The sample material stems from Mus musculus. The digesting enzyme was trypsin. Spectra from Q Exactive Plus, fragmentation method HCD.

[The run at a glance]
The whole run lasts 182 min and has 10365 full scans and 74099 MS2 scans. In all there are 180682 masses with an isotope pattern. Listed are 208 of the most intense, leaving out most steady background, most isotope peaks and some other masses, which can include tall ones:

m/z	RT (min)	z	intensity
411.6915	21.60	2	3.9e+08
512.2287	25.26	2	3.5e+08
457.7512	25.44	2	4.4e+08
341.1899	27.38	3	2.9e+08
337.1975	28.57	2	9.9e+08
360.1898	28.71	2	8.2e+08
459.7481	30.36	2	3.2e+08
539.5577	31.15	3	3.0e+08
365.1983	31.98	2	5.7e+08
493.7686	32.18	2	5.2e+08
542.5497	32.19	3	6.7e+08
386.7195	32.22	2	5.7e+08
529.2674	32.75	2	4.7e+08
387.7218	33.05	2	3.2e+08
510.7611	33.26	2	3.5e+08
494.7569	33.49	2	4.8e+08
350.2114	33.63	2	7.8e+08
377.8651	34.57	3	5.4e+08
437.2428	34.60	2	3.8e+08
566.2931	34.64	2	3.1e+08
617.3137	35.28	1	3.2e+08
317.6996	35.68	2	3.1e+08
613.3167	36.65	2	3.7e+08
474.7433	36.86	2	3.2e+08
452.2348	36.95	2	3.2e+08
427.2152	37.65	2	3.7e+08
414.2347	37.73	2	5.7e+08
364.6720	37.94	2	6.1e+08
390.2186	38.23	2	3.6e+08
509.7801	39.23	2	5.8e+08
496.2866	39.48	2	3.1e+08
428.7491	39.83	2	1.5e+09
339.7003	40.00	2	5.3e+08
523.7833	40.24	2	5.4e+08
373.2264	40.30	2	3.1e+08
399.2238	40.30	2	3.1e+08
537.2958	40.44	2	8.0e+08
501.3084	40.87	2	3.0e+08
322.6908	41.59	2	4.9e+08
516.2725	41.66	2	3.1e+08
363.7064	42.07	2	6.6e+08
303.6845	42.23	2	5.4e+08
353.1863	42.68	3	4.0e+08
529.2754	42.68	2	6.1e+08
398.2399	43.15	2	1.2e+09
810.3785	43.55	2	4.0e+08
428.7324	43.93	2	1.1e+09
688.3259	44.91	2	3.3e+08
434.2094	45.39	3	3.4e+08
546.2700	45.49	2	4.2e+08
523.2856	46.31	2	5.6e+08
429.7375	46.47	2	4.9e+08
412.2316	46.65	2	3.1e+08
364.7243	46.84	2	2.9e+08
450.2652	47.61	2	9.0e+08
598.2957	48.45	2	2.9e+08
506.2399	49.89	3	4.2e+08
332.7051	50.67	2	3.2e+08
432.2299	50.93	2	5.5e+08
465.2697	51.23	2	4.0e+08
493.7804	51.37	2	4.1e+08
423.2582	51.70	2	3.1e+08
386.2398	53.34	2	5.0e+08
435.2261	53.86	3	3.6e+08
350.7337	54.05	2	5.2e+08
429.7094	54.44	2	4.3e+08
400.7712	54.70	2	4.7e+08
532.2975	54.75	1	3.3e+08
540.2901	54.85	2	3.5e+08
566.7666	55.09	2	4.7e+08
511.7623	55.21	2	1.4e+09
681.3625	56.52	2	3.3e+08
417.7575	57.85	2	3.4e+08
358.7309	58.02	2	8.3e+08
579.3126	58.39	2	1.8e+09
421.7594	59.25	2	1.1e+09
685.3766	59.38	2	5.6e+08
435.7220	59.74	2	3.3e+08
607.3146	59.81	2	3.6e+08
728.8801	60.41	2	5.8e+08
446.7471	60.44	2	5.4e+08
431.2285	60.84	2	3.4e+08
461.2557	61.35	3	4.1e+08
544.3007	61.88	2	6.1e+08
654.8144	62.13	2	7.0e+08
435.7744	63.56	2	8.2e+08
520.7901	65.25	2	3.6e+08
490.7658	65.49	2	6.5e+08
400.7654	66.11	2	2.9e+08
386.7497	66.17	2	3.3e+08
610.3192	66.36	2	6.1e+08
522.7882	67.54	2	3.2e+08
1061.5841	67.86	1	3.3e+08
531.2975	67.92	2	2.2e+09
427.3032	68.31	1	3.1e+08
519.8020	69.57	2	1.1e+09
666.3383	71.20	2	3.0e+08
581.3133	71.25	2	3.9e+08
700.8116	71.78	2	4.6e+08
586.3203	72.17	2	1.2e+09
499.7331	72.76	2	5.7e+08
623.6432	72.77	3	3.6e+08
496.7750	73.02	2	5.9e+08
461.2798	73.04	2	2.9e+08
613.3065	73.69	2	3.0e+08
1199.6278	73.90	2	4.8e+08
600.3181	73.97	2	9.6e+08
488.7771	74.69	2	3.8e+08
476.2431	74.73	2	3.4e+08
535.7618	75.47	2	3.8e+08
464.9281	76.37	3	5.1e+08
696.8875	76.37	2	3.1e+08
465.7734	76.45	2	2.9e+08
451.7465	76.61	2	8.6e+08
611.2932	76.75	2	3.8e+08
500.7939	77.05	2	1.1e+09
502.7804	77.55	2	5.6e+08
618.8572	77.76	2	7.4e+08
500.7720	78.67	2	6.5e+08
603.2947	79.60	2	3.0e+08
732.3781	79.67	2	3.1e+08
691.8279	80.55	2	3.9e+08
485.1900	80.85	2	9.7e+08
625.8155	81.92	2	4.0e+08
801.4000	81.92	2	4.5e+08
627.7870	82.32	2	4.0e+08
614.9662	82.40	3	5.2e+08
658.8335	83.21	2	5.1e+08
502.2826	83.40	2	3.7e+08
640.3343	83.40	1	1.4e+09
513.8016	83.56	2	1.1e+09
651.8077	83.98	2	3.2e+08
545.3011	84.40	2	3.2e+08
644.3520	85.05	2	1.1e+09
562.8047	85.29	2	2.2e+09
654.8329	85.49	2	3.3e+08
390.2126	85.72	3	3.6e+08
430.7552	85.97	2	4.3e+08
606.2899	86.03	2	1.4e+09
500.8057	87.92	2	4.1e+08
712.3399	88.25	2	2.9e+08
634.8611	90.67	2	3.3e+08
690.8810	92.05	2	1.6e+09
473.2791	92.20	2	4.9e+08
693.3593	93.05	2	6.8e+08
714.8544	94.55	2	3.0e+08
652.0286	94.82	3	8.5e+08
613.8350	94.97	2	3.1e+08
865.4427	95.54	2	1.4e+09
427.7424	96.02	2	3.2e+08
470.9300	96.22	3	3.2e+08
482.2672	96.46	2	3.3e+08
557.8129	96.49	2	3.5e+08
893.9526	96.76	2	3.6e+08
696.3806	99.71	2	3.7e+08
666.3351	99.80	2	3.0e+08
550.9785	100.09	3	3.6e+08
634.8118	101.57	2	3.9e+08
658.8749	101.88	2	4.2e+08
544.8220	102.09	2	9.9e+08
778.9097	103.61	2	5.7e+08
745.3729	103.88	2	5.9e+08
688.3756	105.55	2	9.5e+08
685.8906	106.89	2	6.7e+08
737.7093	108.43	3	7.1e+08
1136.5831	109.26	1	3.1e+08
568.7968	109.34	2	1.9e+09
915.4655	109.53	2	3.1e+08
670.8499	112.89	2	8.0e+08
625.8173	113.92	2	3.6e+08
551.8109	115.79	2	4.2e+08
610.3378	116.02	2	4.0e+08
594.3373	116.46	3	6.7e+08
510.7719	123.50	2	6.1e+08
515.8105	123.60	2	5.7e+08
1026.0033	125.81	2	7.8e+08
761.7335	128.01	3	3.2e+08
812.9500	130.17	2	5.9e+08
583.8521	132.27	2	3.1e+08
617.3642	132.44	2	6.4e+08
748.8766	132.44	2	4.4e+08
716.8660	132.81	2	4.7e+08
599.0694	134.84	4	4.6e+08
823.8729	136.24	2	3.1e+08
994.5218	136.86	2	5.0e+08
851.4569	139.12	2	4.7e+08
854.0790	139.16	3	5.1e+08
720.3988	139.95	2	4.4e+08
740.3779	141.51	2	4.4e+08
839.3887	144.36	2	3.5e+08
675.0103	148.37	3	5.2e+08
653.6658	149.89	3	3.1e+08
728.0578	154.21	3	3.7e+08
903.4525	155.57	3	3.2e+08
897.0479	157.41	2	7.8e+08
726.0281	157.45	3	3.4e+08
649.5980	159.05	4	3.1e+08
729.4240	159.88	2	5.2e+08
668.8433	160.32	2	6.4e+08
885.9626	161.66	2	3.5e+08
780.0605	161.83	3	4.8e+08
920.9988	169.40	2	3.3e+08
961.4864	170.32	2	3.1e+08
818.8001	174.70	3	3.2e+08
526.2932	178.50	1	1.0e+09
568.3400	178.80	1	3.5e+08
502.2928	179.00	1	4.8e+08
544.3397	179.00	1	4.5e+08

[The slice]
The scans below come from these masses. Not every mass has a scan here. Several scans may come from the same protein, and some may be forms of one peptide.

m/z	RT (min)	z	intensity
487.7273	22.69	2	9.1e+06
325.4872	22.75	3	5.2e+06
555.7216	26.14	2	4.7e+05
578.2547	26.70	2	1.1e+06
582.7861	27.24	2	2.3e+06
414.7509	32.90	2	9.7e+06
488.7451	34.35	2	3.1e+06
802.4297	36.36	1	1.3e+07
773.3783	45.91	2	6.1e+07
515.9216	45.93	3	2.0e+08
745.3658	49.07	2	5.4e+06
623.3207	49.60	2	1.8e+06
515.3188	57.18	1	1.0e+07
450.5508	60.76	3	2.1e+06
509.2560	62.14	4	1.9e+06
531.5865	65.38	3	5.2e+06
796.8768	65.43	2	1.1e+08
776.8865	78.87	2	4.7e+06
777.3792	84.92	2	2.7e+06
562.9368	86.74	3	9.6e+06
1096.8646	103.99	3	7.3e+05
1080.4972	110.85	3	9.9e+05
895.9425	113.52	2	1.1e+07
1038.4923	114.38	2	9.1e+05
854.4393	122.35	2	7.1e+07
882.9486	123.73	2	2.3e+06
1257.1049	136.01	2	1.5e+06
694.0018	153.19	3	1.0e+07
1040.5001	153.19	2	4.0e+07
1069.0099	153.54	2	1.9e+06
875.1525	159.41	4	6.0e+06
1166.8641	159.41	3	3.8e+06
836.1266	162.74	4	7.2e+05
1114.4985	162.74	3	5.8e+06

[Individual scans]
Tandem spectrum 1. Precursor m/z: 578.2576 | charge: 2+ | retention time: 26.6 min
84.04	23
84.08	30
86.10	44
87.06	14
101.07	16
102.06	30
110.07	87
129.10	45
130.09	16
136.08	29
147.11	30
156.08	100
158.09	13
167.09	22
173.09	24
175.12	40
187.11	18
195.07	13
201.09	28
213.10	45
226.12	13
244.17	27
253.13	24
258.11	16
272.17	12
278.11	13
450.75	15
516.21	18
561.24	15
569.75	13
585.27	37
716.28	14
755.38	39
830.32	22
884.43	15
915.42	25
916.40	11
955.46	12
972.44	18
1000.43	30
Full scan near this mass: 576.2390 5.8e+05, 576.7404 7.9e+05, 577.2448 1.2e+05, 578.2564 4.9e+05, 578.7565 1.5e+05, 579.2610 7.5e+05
Call: RDEDAENLGH, probability 0.99
Protein: Sodium/potassium-transporting ATPase subunit beta-2 (Atp1b2, P14231)
Ion assignments:
156.08,y(1)
213.10,y(2)
516.21,b(4)
716.28,b(6)
830.32,b(7)
1000.43,b(9)
972.44,a(9)
569.75,prec-NH3^2+
84.04,E-H2O immonium
86.10,L/I immonium
87.06,N immonium
102.06,E immonium
110.07,H immonium

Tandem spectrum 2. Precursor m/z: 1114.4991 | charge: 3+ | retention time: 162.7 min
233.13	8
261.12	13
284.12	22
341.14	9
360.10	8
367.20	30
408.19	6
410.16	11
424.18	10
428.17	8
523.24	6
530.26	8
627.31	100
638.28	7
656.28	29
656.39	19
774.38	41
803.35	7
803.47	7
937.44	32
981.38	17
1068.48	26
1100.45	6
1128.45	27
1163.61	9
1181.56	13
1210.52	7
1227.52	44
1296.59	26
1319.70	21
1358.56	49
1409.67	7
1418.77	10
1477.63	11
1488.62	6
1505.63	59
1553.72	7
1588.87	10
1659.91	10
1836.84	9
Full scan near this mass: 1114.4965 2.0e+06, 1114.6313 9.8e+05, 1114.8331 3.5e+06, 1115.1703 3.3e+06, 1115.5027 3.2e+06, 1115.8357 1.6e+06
Call: DEDAENLGHFVMFPAN(+0.98)GSIDLMYFPYYGK, probability 0.95
Protein: Sodium/potassium-transporting ATPase subunit beta-2 (Atp1b2, P14231)
Ion assignments:
367.20,y(3)
530.26,y(4)
627.31,y(5)
774.38,y(6)
937.44,y(7)
1068.48,y(8)
1181.56,y(9)
1296.59,y(10)
1409.67,y(11)
1553.72,y(13)
1836.84,y(16)
360.10,b(3)
981.38,b(9)
1128.45,b(10)
1227.52,b(11)
1358.56,b(12)
1505.63,b(13)
1100.45,a(10)
1477.63,a(13)
233.13,PY-CO internal
261.12,PY internal
284.12,PAN(+0.98) internal
341.14,PAN(+0.98)G internal
408.19,LMY internal
424.18,PYY internal
428.17,PAN(+0.98)GS internal

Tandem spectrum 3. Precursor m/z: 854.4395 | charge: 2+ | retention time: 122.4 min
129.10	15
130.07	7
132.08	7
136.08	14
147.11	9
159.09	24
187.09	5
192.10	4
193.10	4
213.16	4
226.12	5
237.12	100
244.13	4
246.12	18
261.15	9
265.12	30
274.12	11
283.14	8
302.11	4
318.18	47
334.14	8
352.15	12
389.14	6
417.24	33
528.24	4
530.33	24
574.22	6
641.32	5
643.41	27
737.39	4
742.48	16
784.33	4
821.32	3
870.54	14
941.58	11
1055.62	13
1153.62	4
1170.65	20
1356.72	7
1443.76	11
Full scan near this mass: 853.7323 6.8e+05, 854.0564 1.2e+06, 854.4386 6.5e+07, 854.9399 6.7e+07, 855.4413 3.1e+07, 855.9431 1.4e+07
Call: TYSWDNAQVLLVGNK, probability 0.65; else TYSWDNAQVILVGNK, probability 0.30
Protein: Ras-related protein Rab-3A (Rab3a, P63011) (or a close relative)
Ion assignments under the best match:
147.11,y(1)
261.15,y(2)
318.18,y(3)
417.24,y(4)
530.33,y(5)
643.41,y(6)
742.48,y(7)
870.54,y(8)
941.58,y(9)
1055.62,y(10)
1170.65,y(11)
1356.72,y(12)
1443.76,y(13)
265.12,b(2)
352.15,b(3)
129.10,y(1)-H2O
244.13,y(2)-NH3
1153.62,y(11)-NH3
334.14,b(3)-H2O
237.12,a(2)
213.16,VL internal
246.12,SW-CO internal
274.12,SW internal
302.11,WD internal
389.14,SWD internal
136.08,Y immonium
159.09,W immonium

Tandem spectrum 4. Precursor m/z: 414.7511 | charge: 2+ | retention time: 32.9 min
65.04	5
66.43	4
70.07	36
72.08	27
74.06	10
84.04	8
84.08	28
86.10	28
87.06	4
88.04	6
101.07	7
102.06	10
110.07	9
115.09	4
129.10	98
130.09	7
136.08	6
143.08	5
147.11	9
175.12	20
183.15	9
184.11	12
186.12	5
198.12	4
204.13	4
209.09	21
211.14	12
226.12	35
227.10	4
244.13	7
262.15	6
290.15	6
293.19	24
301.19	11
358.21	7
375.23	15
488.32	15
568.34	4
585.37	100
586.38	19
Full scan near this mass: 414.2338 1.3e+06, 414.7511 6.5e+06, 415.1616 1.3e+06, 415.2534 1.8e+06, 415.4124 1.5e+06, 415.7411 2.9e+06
Call: DKPLISR, probability 0.99
Protein: Calcium-transporting ATPase (Atp2b3, Q0VF55)
Ion assignments:
175.12,y(1)
262.15,y(2)
375.23,y(3)
488.32,y(4)
585.37,y(5)
293.19,y(5)^2+
244.13,b(2)
358.21,y(3)-NH3
568.34,y(5)-NH3
226.12,b(2)-H2O
227.10,b(2)-NH3
88.04,a(1)
183.15,PL-CO internal
211.14,PL internal
70.07,P immonium
84.08,K-NH3 immonium
86.10,L/I immonium

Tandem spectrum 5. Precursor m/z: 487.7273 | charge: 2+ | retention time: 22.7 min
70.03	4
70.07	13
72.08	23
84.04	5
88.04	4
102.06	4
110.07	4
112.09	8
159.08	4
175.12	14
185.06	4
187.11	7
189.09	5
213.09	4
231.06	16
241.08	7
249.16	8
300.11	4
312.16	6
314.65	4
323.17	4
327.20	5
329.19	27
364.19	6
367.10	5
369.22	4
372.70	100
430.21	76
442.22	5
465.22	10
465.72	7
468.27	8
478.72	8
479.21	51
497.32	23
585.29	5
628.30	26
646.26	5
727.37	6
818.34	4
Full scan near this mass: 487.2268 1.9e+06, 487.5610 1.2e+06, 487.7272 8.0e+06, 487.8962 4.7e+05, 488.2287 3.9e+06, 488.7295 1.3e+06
Call: N(+0.98)DVC(+57.02)RPGR, probability 0.99
Protein: Sodium/potassium-transporting ATPase subunit beta-2 (Atp1b2, P14231)
Ion assignments:
175.12,y(1)
329.19,y(3)
323.17,y(5)^2+
372.70,y(6)^2+
430.21,y(7)^2+
231.06,b(2)
646.26,b(5)
312.16,y(3)-NH3
468.27,y(4)-NH3
628.30,y(5)-NH3
314.65,y(5)-NH3^2+
727.37,y(6)-NH3
364.19,y(6)-NH3^2+
88.04,a(1)
478.72,prec-H2O^2+
479.21,prec-NH3^2+
70.07,P immonium
72.08,V immonium
112.09,R-NH3 immonium

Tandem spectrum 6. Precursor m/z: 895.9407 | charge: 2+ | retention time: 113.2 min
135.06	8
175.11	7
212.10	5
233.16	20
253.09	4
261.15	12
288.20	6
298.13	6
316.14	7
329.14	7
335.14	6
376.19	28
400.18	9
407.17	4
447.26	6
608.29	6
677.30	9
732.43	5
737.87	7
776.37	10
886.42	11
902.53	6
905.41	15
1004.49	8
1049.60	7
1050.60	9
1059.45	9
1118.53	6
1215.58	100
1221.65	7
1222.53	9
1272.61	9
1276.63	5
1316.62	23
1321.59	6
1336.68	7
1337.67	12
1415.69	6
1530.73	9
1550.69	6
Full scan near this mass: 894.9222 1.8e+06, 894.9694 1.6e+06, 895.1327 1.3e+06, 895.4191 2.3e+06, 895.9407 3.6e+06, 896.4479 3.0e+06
Call: FLN(+0.98)VTPNVEVNVEC(+57.02)R, probability 0.98
Protein: Sodium/potassium-transporting ATPase subunit beta-2 (Atp1b2, P14231)
Ion assignments:
677.30,y(5)
776.37,y(6)
905.41,y(7)
1004.49,y(8)
1118.53,y(9)
1215.58,y(10)
608.29,y(10)^2+
1316.62,y(11)
1415.69,y(12)
1530.73,y(13)
376.19,b(3)

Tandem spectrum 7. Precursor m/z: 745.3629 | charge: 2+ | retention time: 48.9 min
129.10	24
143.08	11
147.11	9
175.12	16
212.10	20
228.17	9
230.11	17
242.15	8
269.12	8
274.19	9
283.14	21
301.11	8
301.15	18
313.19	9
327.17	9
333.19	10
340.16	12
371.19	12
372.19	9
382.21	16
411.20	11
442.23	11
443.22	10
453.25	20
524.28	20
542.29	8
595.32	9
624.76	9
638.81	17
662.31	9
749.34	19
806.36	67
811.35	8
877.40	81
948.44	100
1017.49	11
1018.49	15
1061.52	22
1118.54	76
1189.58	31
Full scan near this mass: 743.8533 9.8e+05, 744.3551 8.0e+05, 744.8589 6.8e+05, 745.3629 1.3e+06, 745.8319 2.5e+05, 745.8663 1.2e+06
Call: AASAAGLAAGSAEETGR, probability 0.99
Protein: LanC-like protein 2 (Lancl2, Q9JJK2)
Ion assignments:
175.12,y(1)
333.19,y(3)
662.31,y(6)
749.34,y(7)
806.36,y(8)
877.40,y(9)
948.44,y(10)
1061.52,y(11)
1118.54,y(12)
1189.58,y(13)
143.08,b(2)
230.11,b(3)
301.15,b(4)
372.19,b(5)
542.29,b(7)
212.10,b(3)-H2O
283.14,b(4)-H2O
411.20,b(6)-H2O
524.28,b(7)-H2O
595.32,b(8)-H2O
242.15,AGL internal
313.19,AAGL internal

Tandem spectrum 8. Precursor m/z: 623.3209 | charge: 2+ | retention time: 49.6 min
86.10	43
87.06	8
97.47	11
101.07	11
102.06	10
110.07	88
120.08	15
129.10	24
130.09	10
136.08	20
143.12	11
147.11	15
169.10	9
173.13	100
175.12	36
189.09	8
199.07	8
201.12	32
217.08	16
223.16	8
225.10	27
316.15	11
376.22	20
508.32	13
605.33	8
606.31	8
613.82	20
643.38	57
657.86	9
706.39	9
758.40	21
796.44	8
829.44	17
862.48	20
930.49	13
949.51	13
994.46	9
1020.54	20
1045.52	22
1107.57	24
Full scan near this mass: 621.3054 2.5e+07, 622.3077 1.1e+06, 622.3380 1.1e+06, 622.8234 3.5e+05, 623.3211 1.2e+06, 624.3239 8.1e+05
Call: SLDTADPAVTGAK, probability 0.99
Protein: Ras-related protein Rab-3A (Rab3a, P63011)
Ion assignments:
147.11,y(1)
376.22,y(4)
643.38,y(7)
758.40,y(8)
829.44,y(9)
930.49,y(10)
1045.52,y(11)
201.12,b(2)
316.15,b(3)
129.10,y(1)-H2O
130.09,y(1)-NH3
173.13,a(2)
169.10,PA internal
189.09,DT-CO internal
199.07,DT-H2O internal
217.08,DT internal
86.10,L/I immonium

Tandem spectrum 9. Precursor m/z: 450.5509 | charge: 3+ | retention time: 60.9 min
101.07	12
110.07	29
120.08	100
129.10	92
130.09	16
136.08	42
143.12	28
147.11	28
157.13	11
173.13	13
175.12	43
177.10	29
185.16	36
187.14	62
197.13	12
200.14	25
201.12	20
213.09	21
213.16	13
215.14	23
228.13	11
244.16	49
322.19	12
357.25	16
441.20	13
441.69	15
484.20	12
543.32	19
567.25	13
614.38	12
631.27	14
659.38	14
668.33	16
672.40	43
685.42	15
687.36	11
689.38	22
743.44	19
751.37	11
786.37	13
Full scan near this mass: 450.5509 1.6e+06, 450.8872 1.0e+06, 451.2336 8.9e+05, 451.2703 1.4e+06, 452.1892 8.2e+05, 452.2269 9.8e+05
Call: unassigned

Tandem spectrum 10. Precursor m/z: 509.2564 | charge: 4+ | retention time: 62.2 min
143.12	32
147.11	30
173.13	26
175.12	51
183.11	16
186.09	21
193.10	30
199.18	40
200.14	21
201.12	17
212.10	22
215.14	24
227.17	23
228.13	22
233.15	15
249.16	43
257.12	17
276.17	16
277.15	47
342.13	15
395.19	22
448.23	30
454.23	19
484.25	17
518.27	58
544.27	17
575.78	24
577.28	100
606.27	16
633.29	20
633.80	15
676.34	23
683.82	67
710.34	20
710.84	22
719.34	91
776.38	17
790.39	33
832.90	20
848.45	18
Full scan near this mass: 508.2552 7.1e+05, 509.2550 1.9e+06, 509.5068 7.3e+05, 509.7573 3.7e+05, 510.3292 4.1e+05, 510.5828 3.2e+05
Call: INAANIATDDERDK(+57.02)FAGR, probability 0.50; else INAANIATDDE(+57.02)RDKFAGR, probability 0.10; else INAANIATDDERD(+57.02)KFAGR, probability 0.10
Protein: Sodium/potassium-transporting ATPase subunit beta-2 (Atp1b2, P14231), if the peptide is right
Ion assignments under the best match:
175.12,y(1)
518.27,y(8)^2+
575.78,y(9)^2+
633.29,y(10)^2+
683.82,y(11)^2+
719.34,y(12)^2+
832.90,y(14)^2+
228.13,b(2)
484.25,b(5)
710.34,y(12)-H2O^2+
633.80,b(12)-H2O^2+
200.14,a(2)
257.12,NAA internal
710.84,y(12)-H2O^2+ 13C

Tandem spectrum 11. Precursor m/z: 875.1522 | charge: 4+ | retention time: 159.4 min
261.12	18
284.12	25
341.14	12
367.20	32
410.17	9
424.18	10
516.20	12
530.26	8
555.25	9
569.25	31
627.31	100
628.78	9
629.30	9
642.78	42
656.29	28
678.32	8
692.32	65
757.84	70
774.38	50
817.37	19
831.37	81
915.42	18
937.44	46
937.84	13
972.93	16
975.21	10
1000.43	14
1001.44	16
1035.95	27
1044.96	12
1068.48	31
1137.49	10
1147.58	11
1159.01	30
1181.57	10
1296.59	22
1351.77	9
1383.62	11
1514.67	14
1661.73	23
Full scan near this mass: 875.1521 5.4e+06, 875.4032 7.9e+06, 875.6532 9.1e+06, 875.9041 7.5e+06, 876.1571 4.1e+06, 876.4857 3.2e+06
Compared with scan 2, this peptide measures about 156.10 Da heavier. The peaks in common include that scan's y(3), y(4), y(5), y(6), y(7), y(8), y(9) and y(10). Moved by the same mass: scan 2's b(3) to 516.20 (b(4) here), b(9) to 1137.49 (b(10) here), b(11) to 1383.62 (b(12) here), b(12) to 1514.67 (b(13) here), b(13) to 1661.73 (b(14) here).
Call: RDEDAENLGHFVMFPAN(+0.98)GSIDLMYFPYYGK, probability 0.98
Protein: Sodium/potassium-transporting ATPase subunit beta-2 (Atp1b2, P14231)
Ion assignments:
367.20,y(3)
530.26,y(4)
627.31,y(5)
774.38,y(6)
937.44,y(7)
1068.48,y(8)
1181.57,y(9)
1296.59,y(10)
516.20,b(4)
1000.43,b(9)
1137.49,b(10)
569.25,b(10)^2+
642.78,b(11)^2+
1383.62,b(12)
692.32,b(12)^2+
1514.67,b(13)
757.84,b(13)^2+
1661.73,b(14)
831.37,b(14)^2+
915.42,b(16)^2+
972.93,b(17)^2+
1001.44,b(18)^2+
1044.96,b(19)^2+
1159.01,b(21)^2+
1035.95,b(19)-H2O^2+
261.12,PY internal
284.12,PAN(+0.98) internal
341.14,PAN(+0.98)G internal
424.18,PYY internal

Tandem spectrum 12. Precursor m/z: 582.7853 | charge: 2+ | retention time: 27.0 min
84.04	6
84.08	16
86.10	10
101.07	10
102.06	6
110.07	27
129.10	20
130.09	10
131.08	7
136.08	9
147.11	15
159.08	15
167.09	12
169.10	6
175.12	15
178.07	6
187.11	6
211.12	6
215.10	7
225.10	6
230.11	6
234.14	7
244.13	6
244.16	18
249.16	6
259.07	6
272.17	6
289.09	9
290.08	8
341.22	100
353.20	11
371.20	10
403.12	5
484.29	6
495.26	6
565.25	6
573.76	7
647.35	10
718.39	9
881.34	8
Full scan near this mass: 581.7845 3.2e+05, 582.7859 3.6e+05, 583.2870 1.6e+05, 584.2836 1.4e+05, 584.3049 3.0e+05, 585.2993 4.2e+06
Call: TGSSNAYLHSK, probability 0.99
Protein: A-type voltage-gated potassium channel KCND3 (Kcnd3, Q9Z0V1)
Ion assignments:
147.11,y(1)
234.14,y(2)
371.20,y(3)
484.29,y(4)
647.35,y(5)
718.39,y(6)
159.08,b(2)
129.10,y(1)-H2O
130.09,y(1)-NH3
131.08,a(2)
84.08,K-NH3 immonium
86.10,L/I immonium
110.07,H immonium
136.08,Y immonium

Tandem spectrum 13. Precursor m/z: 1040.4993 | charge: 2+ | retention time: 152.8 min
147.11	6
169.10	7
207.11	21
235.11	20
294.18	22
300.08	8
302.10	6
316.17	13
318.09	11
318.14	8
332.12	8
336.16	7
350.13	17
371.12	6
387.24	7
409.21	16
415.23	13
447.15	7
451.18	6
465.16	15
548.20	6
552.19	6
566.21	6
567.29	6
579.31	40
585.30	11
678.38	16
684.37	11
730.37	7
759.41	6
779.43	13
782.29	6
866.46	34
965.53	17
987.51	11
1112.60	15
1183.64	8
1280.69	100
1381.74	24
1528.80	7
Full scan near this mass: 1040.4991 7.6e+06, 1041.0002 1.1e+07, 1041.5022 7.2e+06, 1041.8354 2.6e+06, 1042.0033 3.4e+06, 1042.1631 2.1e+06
Call: YADDSFTPAFVSTVGIDFK, probability 0.99
Protein: Ras-related protein Rab-3A (Rab3a, P63011) (or a close relative)
Ion assignments:
147.11,y(1)
294.18,y(2)
409.21,y(3)
579.31,y(5)
678.38,y(6)
779.43,y(7)
866.46,y(8)
965.53,y(9)
1112.60,y(10)
1183.64,y(11)
1280.69,y(12)
1381.74,y(13)
1528.80,y(14)
235.11,b(2)
350.13,b(3)
465.16,b(4)
552.19,b(5)
332.12,b(3)-H2O
447.15,b(4)-H2O
782.29,b(7)-H2O
207.11,a(2)
169.10,PA internal
300.08,DDS-H2O internal
302.10,ADD internal
316.17,PAF internal
318.09,DDS internal
318.14,SFT-H2O internal
336.16,SFT internal
415.23,PAFV internal
451.18,DSFT internal

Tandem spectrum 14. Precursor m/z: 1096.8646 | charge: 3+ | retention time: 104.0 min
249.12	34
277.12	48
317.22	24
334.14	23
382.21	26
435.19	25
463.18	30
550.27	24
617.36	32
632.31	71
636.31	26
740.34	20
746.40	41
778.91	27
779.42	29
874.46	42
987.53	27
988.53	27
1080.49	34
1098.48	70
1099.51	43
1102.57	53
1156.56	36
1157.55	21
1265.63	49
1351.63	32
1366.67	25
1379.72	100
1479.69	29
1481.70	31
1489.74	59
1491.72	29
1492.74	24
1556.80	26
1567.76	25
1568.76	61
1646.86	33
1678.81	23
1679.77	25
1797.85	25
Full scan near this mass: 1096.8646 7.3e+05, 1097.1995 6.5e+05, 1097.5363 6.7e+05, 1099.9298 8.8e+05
Call: FEGEPATHTQPGVQLQSN(+0.98)TYDLQESNVGLK, probability 0.65; else FEGEPATHTQPGVQLQSNTYDLQESNVGLK via the M+1 peak, probability 0.30
Protein: Septin-6 (Septin6, Q9R1T4)
Ion assignments under the best match:
317.22,y(3)
617.36,y(6)
746.40,y(7)
874.46,y(8)
987.53,y(9)
1102.57,y(10)
1265.63,y(11)
1366.67,y(12)
1481.70,y(13)
1568.76,y(14)
277.12,b(2)
334.14,b(3)
463.18,b(4)
435.19,b(8)^2+
1098.48,b(10)
1351.63,b(13)
1479.69,b(14)
740.34,b(14)^2+
1678.81,y(15)-H2O
1679.77,y(15)-NH3
1080.49,b(10)-H2O
249.12,a(2)
382.21,QPGV internal
636.31,PATHTQ internal
988.53,y(9) 13C

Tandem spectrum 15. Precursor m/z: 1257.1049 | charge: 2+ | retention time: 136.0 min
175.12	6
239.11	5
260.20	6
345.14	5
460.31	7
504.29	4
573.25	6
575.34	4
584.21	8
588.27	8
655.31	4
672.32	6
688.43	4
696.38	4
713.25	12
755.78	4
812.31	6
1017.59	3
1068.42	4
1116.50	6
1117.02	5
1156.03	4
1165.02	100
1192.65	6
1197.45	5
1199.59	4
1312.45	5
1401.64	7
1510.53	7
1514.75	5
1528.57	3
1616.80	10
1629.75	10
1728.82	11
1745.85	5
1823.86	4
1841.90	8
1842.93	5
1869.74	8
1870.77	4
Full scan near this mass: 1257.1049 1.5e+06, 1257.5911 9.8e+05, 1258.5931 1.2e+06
Call: TENLDVIVN(+0.98)ISDTESWGQHVQK, probability 0.85
Protein: Sodium/potassium-transporting ATPase subunit beta-2 (Atp1b2, P14231)
Ion assignments:
696.38,y(6)
1401.64,y(12)
1629.75,y(14)
1728.82,y(15)
1841.90,y(16)
345.14,b(3)
573.25,b(5)
672.32,b(6)
1199.59,b(11)
1823.86,y(16)-H2O

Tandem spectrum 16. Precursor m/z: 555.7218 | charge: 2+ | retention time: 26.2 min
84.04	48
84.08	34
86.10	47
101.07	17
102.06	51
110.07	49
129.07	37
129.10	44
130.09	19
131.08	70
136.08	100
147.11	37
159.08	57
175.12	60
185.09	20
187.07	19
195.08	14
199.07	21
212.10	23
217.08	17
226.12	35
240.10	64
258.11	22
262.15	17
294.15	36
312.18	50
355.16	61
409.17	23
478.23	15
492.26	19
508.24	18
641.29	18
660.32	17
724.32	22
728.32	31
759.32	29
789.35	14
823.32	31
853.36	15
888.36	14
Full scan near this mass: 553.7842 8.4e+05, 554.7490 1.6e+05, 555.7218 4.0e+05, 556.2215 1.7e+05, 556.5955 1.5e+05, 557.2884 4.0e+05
Call: SAEGGEM(+15.99)EER, probability 0.90
Protein: Calcium-transporting ATPase (Atp2b3, Q0VF55)
Ion assignments:
175.12,y(1)
823.32,y(7)
159.08,b(2)
759.32,y(7)-CH4SO
131.08,a(2)
84.04,E-H2O immonium
102.06,E immonium
Probable second peptide in the scan: EQESEVDM(+15.99)K, 2+, precursor 555.73. Ions: y(1) 147.11, b(2) 258.11, y(2) 294.15, y(3) 409.17, y(4) 508.24, y(6) 724.32, y(7) 853.36

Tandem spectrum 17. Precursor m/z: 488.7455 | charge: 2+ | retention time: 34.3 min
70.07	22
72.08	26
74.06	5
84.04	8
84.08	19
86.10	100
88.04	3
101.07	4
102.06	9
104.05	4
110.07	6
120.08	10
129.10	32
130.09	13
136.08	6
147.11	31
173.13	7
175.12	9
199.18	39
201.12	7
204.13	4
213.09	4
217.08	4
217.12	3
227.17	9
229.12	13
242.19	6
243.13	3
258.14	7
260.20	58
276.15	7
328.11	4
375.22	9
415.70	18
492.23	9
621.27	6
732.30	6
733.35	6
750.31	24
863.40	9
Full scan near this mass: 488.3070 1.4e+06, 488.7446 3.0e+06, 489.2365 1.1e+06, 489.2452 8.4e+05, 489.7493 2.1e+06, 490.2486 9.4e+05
Call: LLEESEEK, probability 0.99
Protein: MCG1034862 (Pigbos1, A0A5F8MPY0)
Ion assignments:
147.11,y(1)
276.15,y(2)
492.23,y(4)
621.27,y(5)
750.31,y(6)
863.40,y(7)
227.17,b(2)
129.10,y(1)-H2O
130.09,y(1)-NH3
258.14,y(2)-H2O
732.30,y(6)-H2O
199.18,a(2)
217.08,ES internal
243.13,LE internal
84.04,E-H2O immonium
84.08,K-NH3 immonium
86.10,L/I immonium
102.06,E immonium

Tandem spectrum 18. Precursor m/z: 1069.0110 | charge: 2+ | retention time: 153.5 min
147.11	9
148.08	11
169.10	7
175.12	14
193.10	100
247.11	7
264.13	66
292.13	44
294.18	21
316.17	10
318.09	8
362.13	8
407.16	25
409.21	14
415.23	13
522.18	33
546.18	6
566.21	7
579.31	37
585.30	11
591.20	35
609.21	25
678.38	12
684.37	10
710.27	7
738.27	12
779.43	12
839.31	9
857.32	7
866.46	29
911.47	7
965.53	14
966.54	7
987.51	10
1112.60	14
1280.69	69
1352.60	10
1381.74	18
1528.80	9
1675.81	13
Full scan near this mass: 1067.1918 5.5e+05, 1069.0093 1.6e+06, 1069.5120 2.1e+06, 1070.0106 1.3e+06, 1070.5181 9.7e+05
Compared with scan 13, the neutral mass is about 57.02 Da heavier. Shared peaks include that scan's y(6), y(7), y(8), y(9), y(10), y(12), y(13) and y(14). Shifted by that mass: scan 13's b(2) to 292.13, b(3) to 407.16, b(4) to 522.18, b(5) to 609.21.
Call: (+57.02)-YADDSFTPAFVSTVGIDFK, probability 0.70
Protein: Ras-related protein Rab-3A (Rab3a, P63011) (or a close relative), if the peptide is right
Ion assignments:
147.11,y(1)
294.18,y(2)
409.21,y(3)
579.31,y(5)
678.38,y(6)
779.43,y(7)
866.46,y(8)
965.53,y(9)
1112.60,y(10)
1280.69,y(12)
1381.74,y(13)
1528.80,y(14)
292.13,b(2)
407.16,b(3)
522.18,b(4)
609.21,b(5)
591.20,b(5)-H2O
738.27,b(6)-H2O
839.31,b(7)-H2O
193.10,a(1)
264.13,a(2)
169.10,PA internal
316.17,PAF internal
318.09,DDS internal
415.23,PAFV internal

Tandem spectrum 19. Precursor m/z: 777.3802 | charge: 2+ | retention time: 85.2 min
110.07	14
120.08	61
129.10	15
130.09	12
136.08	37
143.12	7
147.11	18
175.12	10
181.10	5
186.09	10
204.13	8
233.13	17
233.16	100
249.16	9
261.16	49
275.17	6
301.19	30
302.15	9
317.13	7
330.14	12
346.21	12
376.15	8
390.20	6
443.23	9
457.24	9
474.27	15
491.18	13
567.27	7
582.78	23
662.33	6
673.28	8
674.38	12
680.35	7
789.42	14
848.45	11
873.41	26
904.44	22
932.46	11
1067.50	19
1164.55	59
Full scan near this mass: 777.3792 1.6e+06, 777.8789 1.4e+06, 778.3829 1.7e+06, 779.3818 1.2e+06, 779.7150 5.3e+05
Call: FLEPYN(+0.98)DSIQAQK, probability 0.99
Protein: Sodium/potassium-transporting ATPase subunit beta-2 (Atp1b2, P14231)
Ion assignments:
147.11,y(1)
275.17,y(2)
346.21,y(3)
474.27,y(4)
674.38,y(6)
789.42,y(7)
904.44,y(8)
1067.50,y(9)
1164.55,y(10)
582.78,y(10)^2+
261.16,b(2)
390.20,b(3)
129.10,y(1)-H2O
130.09,y(1)-NH3
457.24,y(4)-NH3
233.16,a(2)
376.15,PYN(+0.98) internal
491.18,PYN(+0.98)D internal
120.08,F immonium
136.08,Y immonium

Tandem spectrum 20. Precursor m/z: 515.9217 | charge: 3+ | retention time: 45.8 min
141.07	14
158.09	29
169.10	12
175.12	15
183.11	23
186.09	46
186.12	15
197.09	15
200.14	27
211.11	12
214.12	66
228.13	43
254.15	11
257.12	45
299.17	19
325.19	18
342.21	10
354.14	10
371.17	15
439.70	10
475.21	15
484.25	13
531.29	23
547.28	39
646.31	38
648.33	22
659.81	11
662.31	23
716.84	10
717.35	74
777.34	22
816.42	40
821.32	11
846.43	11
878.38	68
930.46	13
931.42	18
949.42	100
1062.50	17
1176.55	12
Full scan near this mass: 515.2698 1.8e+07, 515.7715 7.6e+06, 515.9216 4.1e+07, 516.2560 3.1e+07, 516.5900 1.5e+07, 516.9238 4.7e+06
Call: INAANIATDDERDK, probability 0.99
Protein: Sodium/potassium-transporting ATPase subunit beta-2 (Atp1b2, P14231)
Ion assignments:
547.28,y(4)
662.31,y(5)
777.34,y(6)
878.38,y(7)
439.70,y(7)^2+
949.42,y(8)
475.21,y(8)^2+
1062.50,y(9)
1176.55,y(10)
659.81,y(12)^2+
716.84,y(13)^2+
228.13,b(2)
299.17,b(3)
484.25,b(5)
211.11,b(2)-NH3
200.14,a(2)
158.09,NA-CO internal
186.09,NA internal
257.12,NAA internal
371.17,NAAN internal
Probable second peptide in the scan: VNVADEVQR, 2+, precursor 515.27. Ions: y(1) 175.12, b(2) 214.12, y(4) 531.29, y(5) 646.31, y(6) 717.35, y(7) 816.42, y(8) 930.46

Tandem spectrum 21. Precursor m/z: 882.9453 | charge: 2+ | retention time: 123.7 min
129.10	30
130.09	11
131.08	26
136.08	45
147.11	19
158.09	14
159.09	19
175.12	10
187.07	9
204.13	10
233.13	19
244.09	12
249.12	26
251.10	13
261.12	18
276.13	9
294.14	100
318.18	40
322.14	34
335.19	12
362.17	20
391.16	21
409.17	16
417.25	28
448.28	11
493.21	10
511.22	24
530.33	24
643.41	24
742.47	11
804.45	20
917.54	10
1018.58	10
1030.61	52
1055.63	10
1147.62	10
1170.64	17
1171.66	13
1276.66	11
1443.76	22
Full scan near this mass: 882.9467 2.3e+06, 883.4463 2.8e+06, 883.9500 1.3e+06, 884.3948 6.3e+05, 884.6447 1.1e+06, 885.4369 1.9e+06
Call: (+57.02)-TYSWDNAQVLLVGNK, probability 0.60; else (+57.02)-TYSWDNAQVILVGNK, probability 0.10
Protein: Ras-related protein Rab-3A (Rab3a, P63011) (or a close relative), if the peptide is right
Ion assignments under the best match:
147.11,y(1)
318.18,y(3)
417.25,y(4)
530.33,y(5)
643.41,y(6)
742.47,y(7)
1055.63,y(10)
1170.64,y(11)
1443.76,y(13)
322.14,b(2)
409.17,b(3)
129.10,y(1)-H2O
130.09,y(1)-NH3
391.16,b(3)-H2O
131.08,a(1)
294.14,a(2)
251.10,YS internal
136.08,Y immonium
159.09,W immonium

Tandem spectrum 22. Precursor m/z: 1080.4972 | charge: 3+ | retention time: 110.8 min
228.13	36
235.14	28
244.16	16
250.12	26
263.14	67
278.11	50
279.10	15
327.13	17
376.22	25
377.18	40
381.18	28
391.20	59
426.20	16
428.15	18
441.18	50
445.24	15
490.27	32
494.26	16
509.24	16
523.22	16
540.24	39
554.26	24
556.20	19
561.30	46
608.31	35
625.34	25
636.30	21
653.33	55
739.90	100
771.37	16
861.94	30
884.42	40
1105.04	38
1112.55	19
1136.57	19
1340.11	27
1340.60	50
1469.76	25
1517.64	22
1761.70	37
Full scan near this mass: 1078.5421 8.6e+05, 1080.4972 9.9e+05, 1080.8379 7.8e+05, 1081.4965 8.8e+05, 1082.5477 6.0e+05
Call: MENVDVRDEWQDEDLPRPLPEDTGVER, probability 0.60
Protein: Caytaxin (Atcay, Q8BHE3), if the peptide is right
Ion assignments:
561.30,y(5)
1112.55,y(10)
739.90,y(13)^2+
861.94,y(15)^2+
1517.64,b(12)
1761.70,b(14)

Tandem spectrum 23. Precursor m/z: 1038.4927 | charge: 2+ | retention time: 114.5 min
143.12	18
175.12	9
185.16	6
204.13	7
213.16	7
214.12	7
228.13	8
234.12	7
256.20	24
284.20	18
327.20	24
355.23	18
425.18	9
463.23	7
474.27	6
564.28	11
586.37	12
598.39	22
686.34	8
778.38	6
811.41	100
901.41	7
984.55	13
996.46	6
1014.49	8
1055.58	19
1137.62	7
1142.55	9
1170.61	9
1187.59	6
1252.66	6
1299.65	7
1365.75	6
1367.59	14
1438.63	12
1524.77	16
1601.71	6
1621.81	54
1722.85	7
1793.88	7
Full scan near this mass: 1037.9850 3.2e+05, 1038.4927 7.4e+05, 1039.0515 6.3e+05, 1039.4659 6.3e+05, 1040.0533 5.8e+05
Call: VINFYAGANQSMN(+0.98)VTC(+57.02)VGK via the M+2 peak, probability 0.85
Protein: Sodium/potassium-transporting ATPase subunit beta-2 (Atp1b2, P14231)
Ion assignments:
204.13,y(2)
463.23,y(4)
564.28,y(5)
778.38,y(7)
213.16,b(2)
327.20,b(3)
474.27,b(4)
185.16,a(2)

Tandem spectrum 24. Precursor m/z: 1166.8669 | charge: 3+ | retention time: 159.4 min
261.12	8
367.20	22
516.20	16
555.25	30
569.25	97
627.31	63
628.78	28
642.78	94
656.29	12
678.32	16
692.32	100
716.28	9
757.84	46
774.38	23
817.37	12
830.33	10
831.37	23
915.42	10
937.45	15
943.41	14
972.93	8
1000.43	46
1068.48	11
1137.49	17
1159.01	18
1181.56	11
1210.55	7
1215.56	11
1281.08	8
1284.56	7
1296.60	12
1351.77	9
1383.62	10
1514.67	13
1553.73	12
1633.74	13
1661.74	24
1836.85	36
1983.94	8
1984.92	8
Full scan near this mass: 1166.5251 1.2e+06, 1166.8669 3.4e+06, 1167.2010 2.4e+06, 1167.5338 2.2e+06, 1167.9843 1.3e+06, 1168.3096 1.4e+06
Call: RDEDAENLGHFVMFPAN(+0.98)GSIDLMYFPYYGK via the M+1 peak, probability 0.90
Protein: Sodium/potassium-transporting ATPase subunit beta-2 (Atp1b2, P14231)
Ion assignments:
367.20,y(3)
627.31,y(5)
774.38,y(6)
937.45,y(7)
1068.48,y(8)
1181.56,y(9)
1296.60,y(10)
1553.73,y(13)
1836.85,y(16)
516.20,b(4)
716.28,b(6)
830.33,b(7)
943.41,b(8)
1000.43,b(9)
1137.49,b(10)
569.25,b(10)^2+
1284.56,b(11)
642.78,b(11)^2+
1383.62,b(12)
692.32,b(12)^2+
1514.67,b(13)
757.84,b(13)^2+
1661.74,b(14)
831.37,b(14)^2+
915.42,b(16)^2+
972.93,b(17)^2+
1159.01,b(21)^2+
1215.56,b(22)^2+
1281.08,b(23)^2+
1633.74,a(14)
261.12,PY internal

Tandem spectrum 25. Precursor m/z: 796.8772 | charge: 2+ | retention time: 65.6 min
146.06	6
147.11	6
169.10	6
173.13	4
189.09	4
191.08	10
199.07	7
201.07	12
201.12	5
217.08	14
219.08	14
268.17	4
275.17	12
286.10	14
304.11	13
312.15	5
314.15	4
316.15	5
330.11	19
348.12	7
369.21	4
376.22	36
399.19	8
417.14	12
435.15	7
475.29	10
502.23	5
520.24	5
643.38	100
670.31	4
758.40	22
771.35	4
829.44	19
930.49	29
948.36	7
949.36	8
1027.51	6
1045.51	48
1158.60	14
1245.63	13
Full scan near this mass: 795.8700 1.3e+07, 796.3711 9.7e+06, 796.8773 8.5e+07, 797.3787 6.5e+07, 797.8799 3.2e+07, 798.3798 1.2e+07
Relative to scan 8, the neutral mass is about 347.11 Da heavier. The peaks in common include scan 8's y(1), y(4), y(7), y(8), y(9), y(10) and y(11).
Call: MSESLDTADPAVTGAK, probability 0.99
Protein: Ras-related protein Rab-3A (Rab3a, P63011)
Ion assignments:
147.11,y(1)
275.17,y(3)
376.22,y(4)
475.29,y(5)
643.38,y(7)
758.40,y(8)
829.44,y(9)
930.49,y(10)
1045.51,y(11)
1158.60,y(12)
1245.63,y(13)
219.08,b(2)
348.12,b(3)
435.15,b(4)
201.12,y(2)-NH3
1027.51,y(11)-H2O
201.07,b(2)-H2O
330.11,b(3)-H2O
417.14,b(4)-H2O
191.08,a(2)
169.10,PA internal
189.09,SE-CO internal
199.07,SE-H2O internal
217.08,SE internal
268.17,PAV internal
286.10,SES-H2O internal
304.11,SES internal
316.15,SLD internal
369.21,PAVT internal

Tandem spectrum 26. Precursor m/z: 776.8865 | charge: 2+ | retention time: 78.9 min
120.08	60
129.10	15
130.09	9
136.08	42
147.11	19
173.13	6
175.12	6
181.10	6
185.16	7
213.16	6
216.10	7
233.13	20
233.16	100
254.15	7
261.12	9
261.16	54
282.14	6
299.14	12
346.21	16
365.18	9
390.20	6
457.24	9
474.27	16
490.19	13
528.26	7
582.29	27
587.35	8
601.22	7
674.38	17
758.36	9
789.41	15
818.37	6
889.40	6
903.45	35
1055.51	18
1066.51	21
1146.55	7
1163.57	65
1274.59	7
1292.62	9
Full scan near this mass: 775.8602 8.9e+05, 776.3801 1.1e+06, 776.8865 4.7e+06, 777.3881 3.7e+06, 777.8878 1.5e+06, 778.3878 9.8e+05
Relative to scan 19, the neutral mass is about 0.99 Da lighter. Shared peaks include scan 19's b(2), b(3), y(1), y(3), y(4), y(6) and y(7). Shifted by that mass, divided by the ion's charge: scan 19's y(8) to 903.45, y(9) to 1066.51, y(10) to 1163.57, y(10)^2+ to 582.29.
Call: FLEPYNDSIQAQK, probability 0.99
Protein: Sodium/potassium-transporting ATPase subunit beta-2 (Atp1b2, P14231)
Ion assignments:
147.11,y(1)
346.21,y(3)
474.27,y(4)
587.35,y(5)
674.38,y(6)
789.41,y(7)
903.45,y(8)
1066.51,y(9)
1163.57,y(10)
582.29,y(10)^2+
1292.62,y(11)
261.16,b(2)
390.20,b(3)
129.10,y(1)-H2O
130.09,y(1)-NH3
457.24,y(4)-NH3
1146.55,y(10)-NH3
1274.59,y(11)-H2O
233.16,a(2)
233.13,PY-CO internal
261.12,PY internal
490.19,PYND internal
120.08,F immonium
136.08,Y immonium

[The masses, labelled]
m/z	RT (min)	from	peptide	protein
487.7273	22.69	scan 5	N(+0.98)DVC(+57.02)RPGR	Atp1b2
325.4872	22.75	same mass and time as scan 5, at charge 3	N(+0.98)DVC(+57.02)RPGR	Atp1b2
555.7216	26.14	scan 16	SAEGGEM(+15.99)EER	Atp2b3
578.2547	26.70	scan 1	RDEDAENLGH	Atp1b2
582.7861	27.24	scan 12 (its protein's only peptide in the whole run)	TGSSNAYLHSK	Kcnd3 (rests on one peptide)
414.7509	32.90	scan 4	DKPLISR	Atp2b3
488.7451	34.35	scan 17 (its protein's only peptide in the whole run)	LLEESEEK	Pigbos1 (rests on one peptide)
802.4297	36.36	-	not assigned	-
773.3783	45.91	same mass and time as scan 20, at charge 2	INAANIATDDERDK	Atp1b2
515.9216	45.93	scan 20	INAANIATDDERDK	Atp1b2
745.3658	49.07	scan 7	AASAAGLAAGSAEETGR	Lancl2
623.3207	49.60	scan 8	SLDTADPAVTGAK	Rab3a
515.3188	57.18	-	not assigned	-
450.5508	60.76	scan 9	not assigned	-
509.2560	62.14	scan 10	INAANIATDDERDK(+57.02)FAGR (uncertain)	Atp1b2, if the peptide is right
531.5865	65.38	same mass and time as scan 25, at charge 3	MSESLDTADPAVTGAK	Rab3a
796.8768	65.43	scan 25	MSESLDTADPAVTGAK	Rab3a
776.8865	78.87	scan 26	FLEPYNDSIQAQK	Atp1b2
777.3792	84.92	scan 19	FLEPYN(+0.98)DSIQAQK	Atp1b2
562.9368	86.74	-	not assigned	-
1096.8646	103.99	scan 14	FEGEPATHTQPGVQLQSN(+0.98)TYDLQESNVGLK (uncertain)	Septin6
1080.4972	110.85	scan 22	MENVDVRDEWQDEDLPRPLPEDTGVER (uncertain)	Atcay, if the peptide is right
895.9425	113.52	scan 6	FLN(+0.98)VTPNVEVNVEC(+57.02)R	Atp1b2
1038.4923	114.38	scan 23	VINFYAGANQSMN(+0.98)VTC(+57.02)VGK via the M+2 peak	Atp1b2
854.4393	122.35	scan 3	TYSWDNAQVLLVGNK (I or L uncertain)	Rab3a (or a close relative)
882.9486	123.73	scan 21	(+57.02)-TYSWDNAQVLLVGNK (uncertain)	Rab3a (or a close relative), if the peptide is right
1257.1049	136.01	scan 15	TENLDVIVN(+0.98)ISDTESWGQHVQK	Atp1b2
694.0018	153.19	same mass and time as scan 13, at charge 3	YADDSFTPAFVSTVGIDFK	Rab3a (or a close relative)
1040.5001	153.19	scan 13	YADDSFTPAFVSTVGIDFK	Rab3a (or a close relative)
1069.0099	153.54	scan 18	(+57.02)-YADDSFTPAFVSTVGIDFK (uncertain)	Rab3a (or a close relative), if the peptide is right
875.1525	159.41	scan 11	RDEDAENLGHFVMFPAN(+0.98)GSIDLMYFPYYGK	Atp1b2
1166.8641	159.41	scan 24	RDEDAENLGHFVMFPAN(+0.98)GSIDLMYFPYYGK via the M+1 peak	Atp1b2
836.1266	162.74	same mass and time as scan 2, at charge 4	DEDAENLGHFVMFPAN(+0.98)GSIDLMYFPYYGK	Atp1b2
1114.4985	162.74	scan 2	DEDAENLGHFVMFPAN(+0.98)GSIDLMYFPYYGK	Atp1b2

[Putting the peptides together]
- Scans 1, 2, 5, 6, 11, 15, 19, 20, 23, 24 and 26: 9 peptides of Sodium/potassium-transporting ATPase subunit beta-2 (Atp1b2, P14231). These scans cover residues 88-109, 113-133, 185-233 and 248-276 of its 290 residues. Scan 10 may belong here too.
- Scans 3, 8, 13 and 25: 4 peptides of Ras-related protein Rab-3A (Rab3a, P63011). These scans cover residues 42-60, 122-136 and 187-202 of its 220 residues. 2 of the peptides could also come from a close relative. Scans 18 and 21 may belong here too.
- Scans 4 and 16: 2 peptides of Calcium-transporting ATPase (Atp2b3, Q0VF55). These scans cover residues 336-345 and 917-923 of its 1220 residues.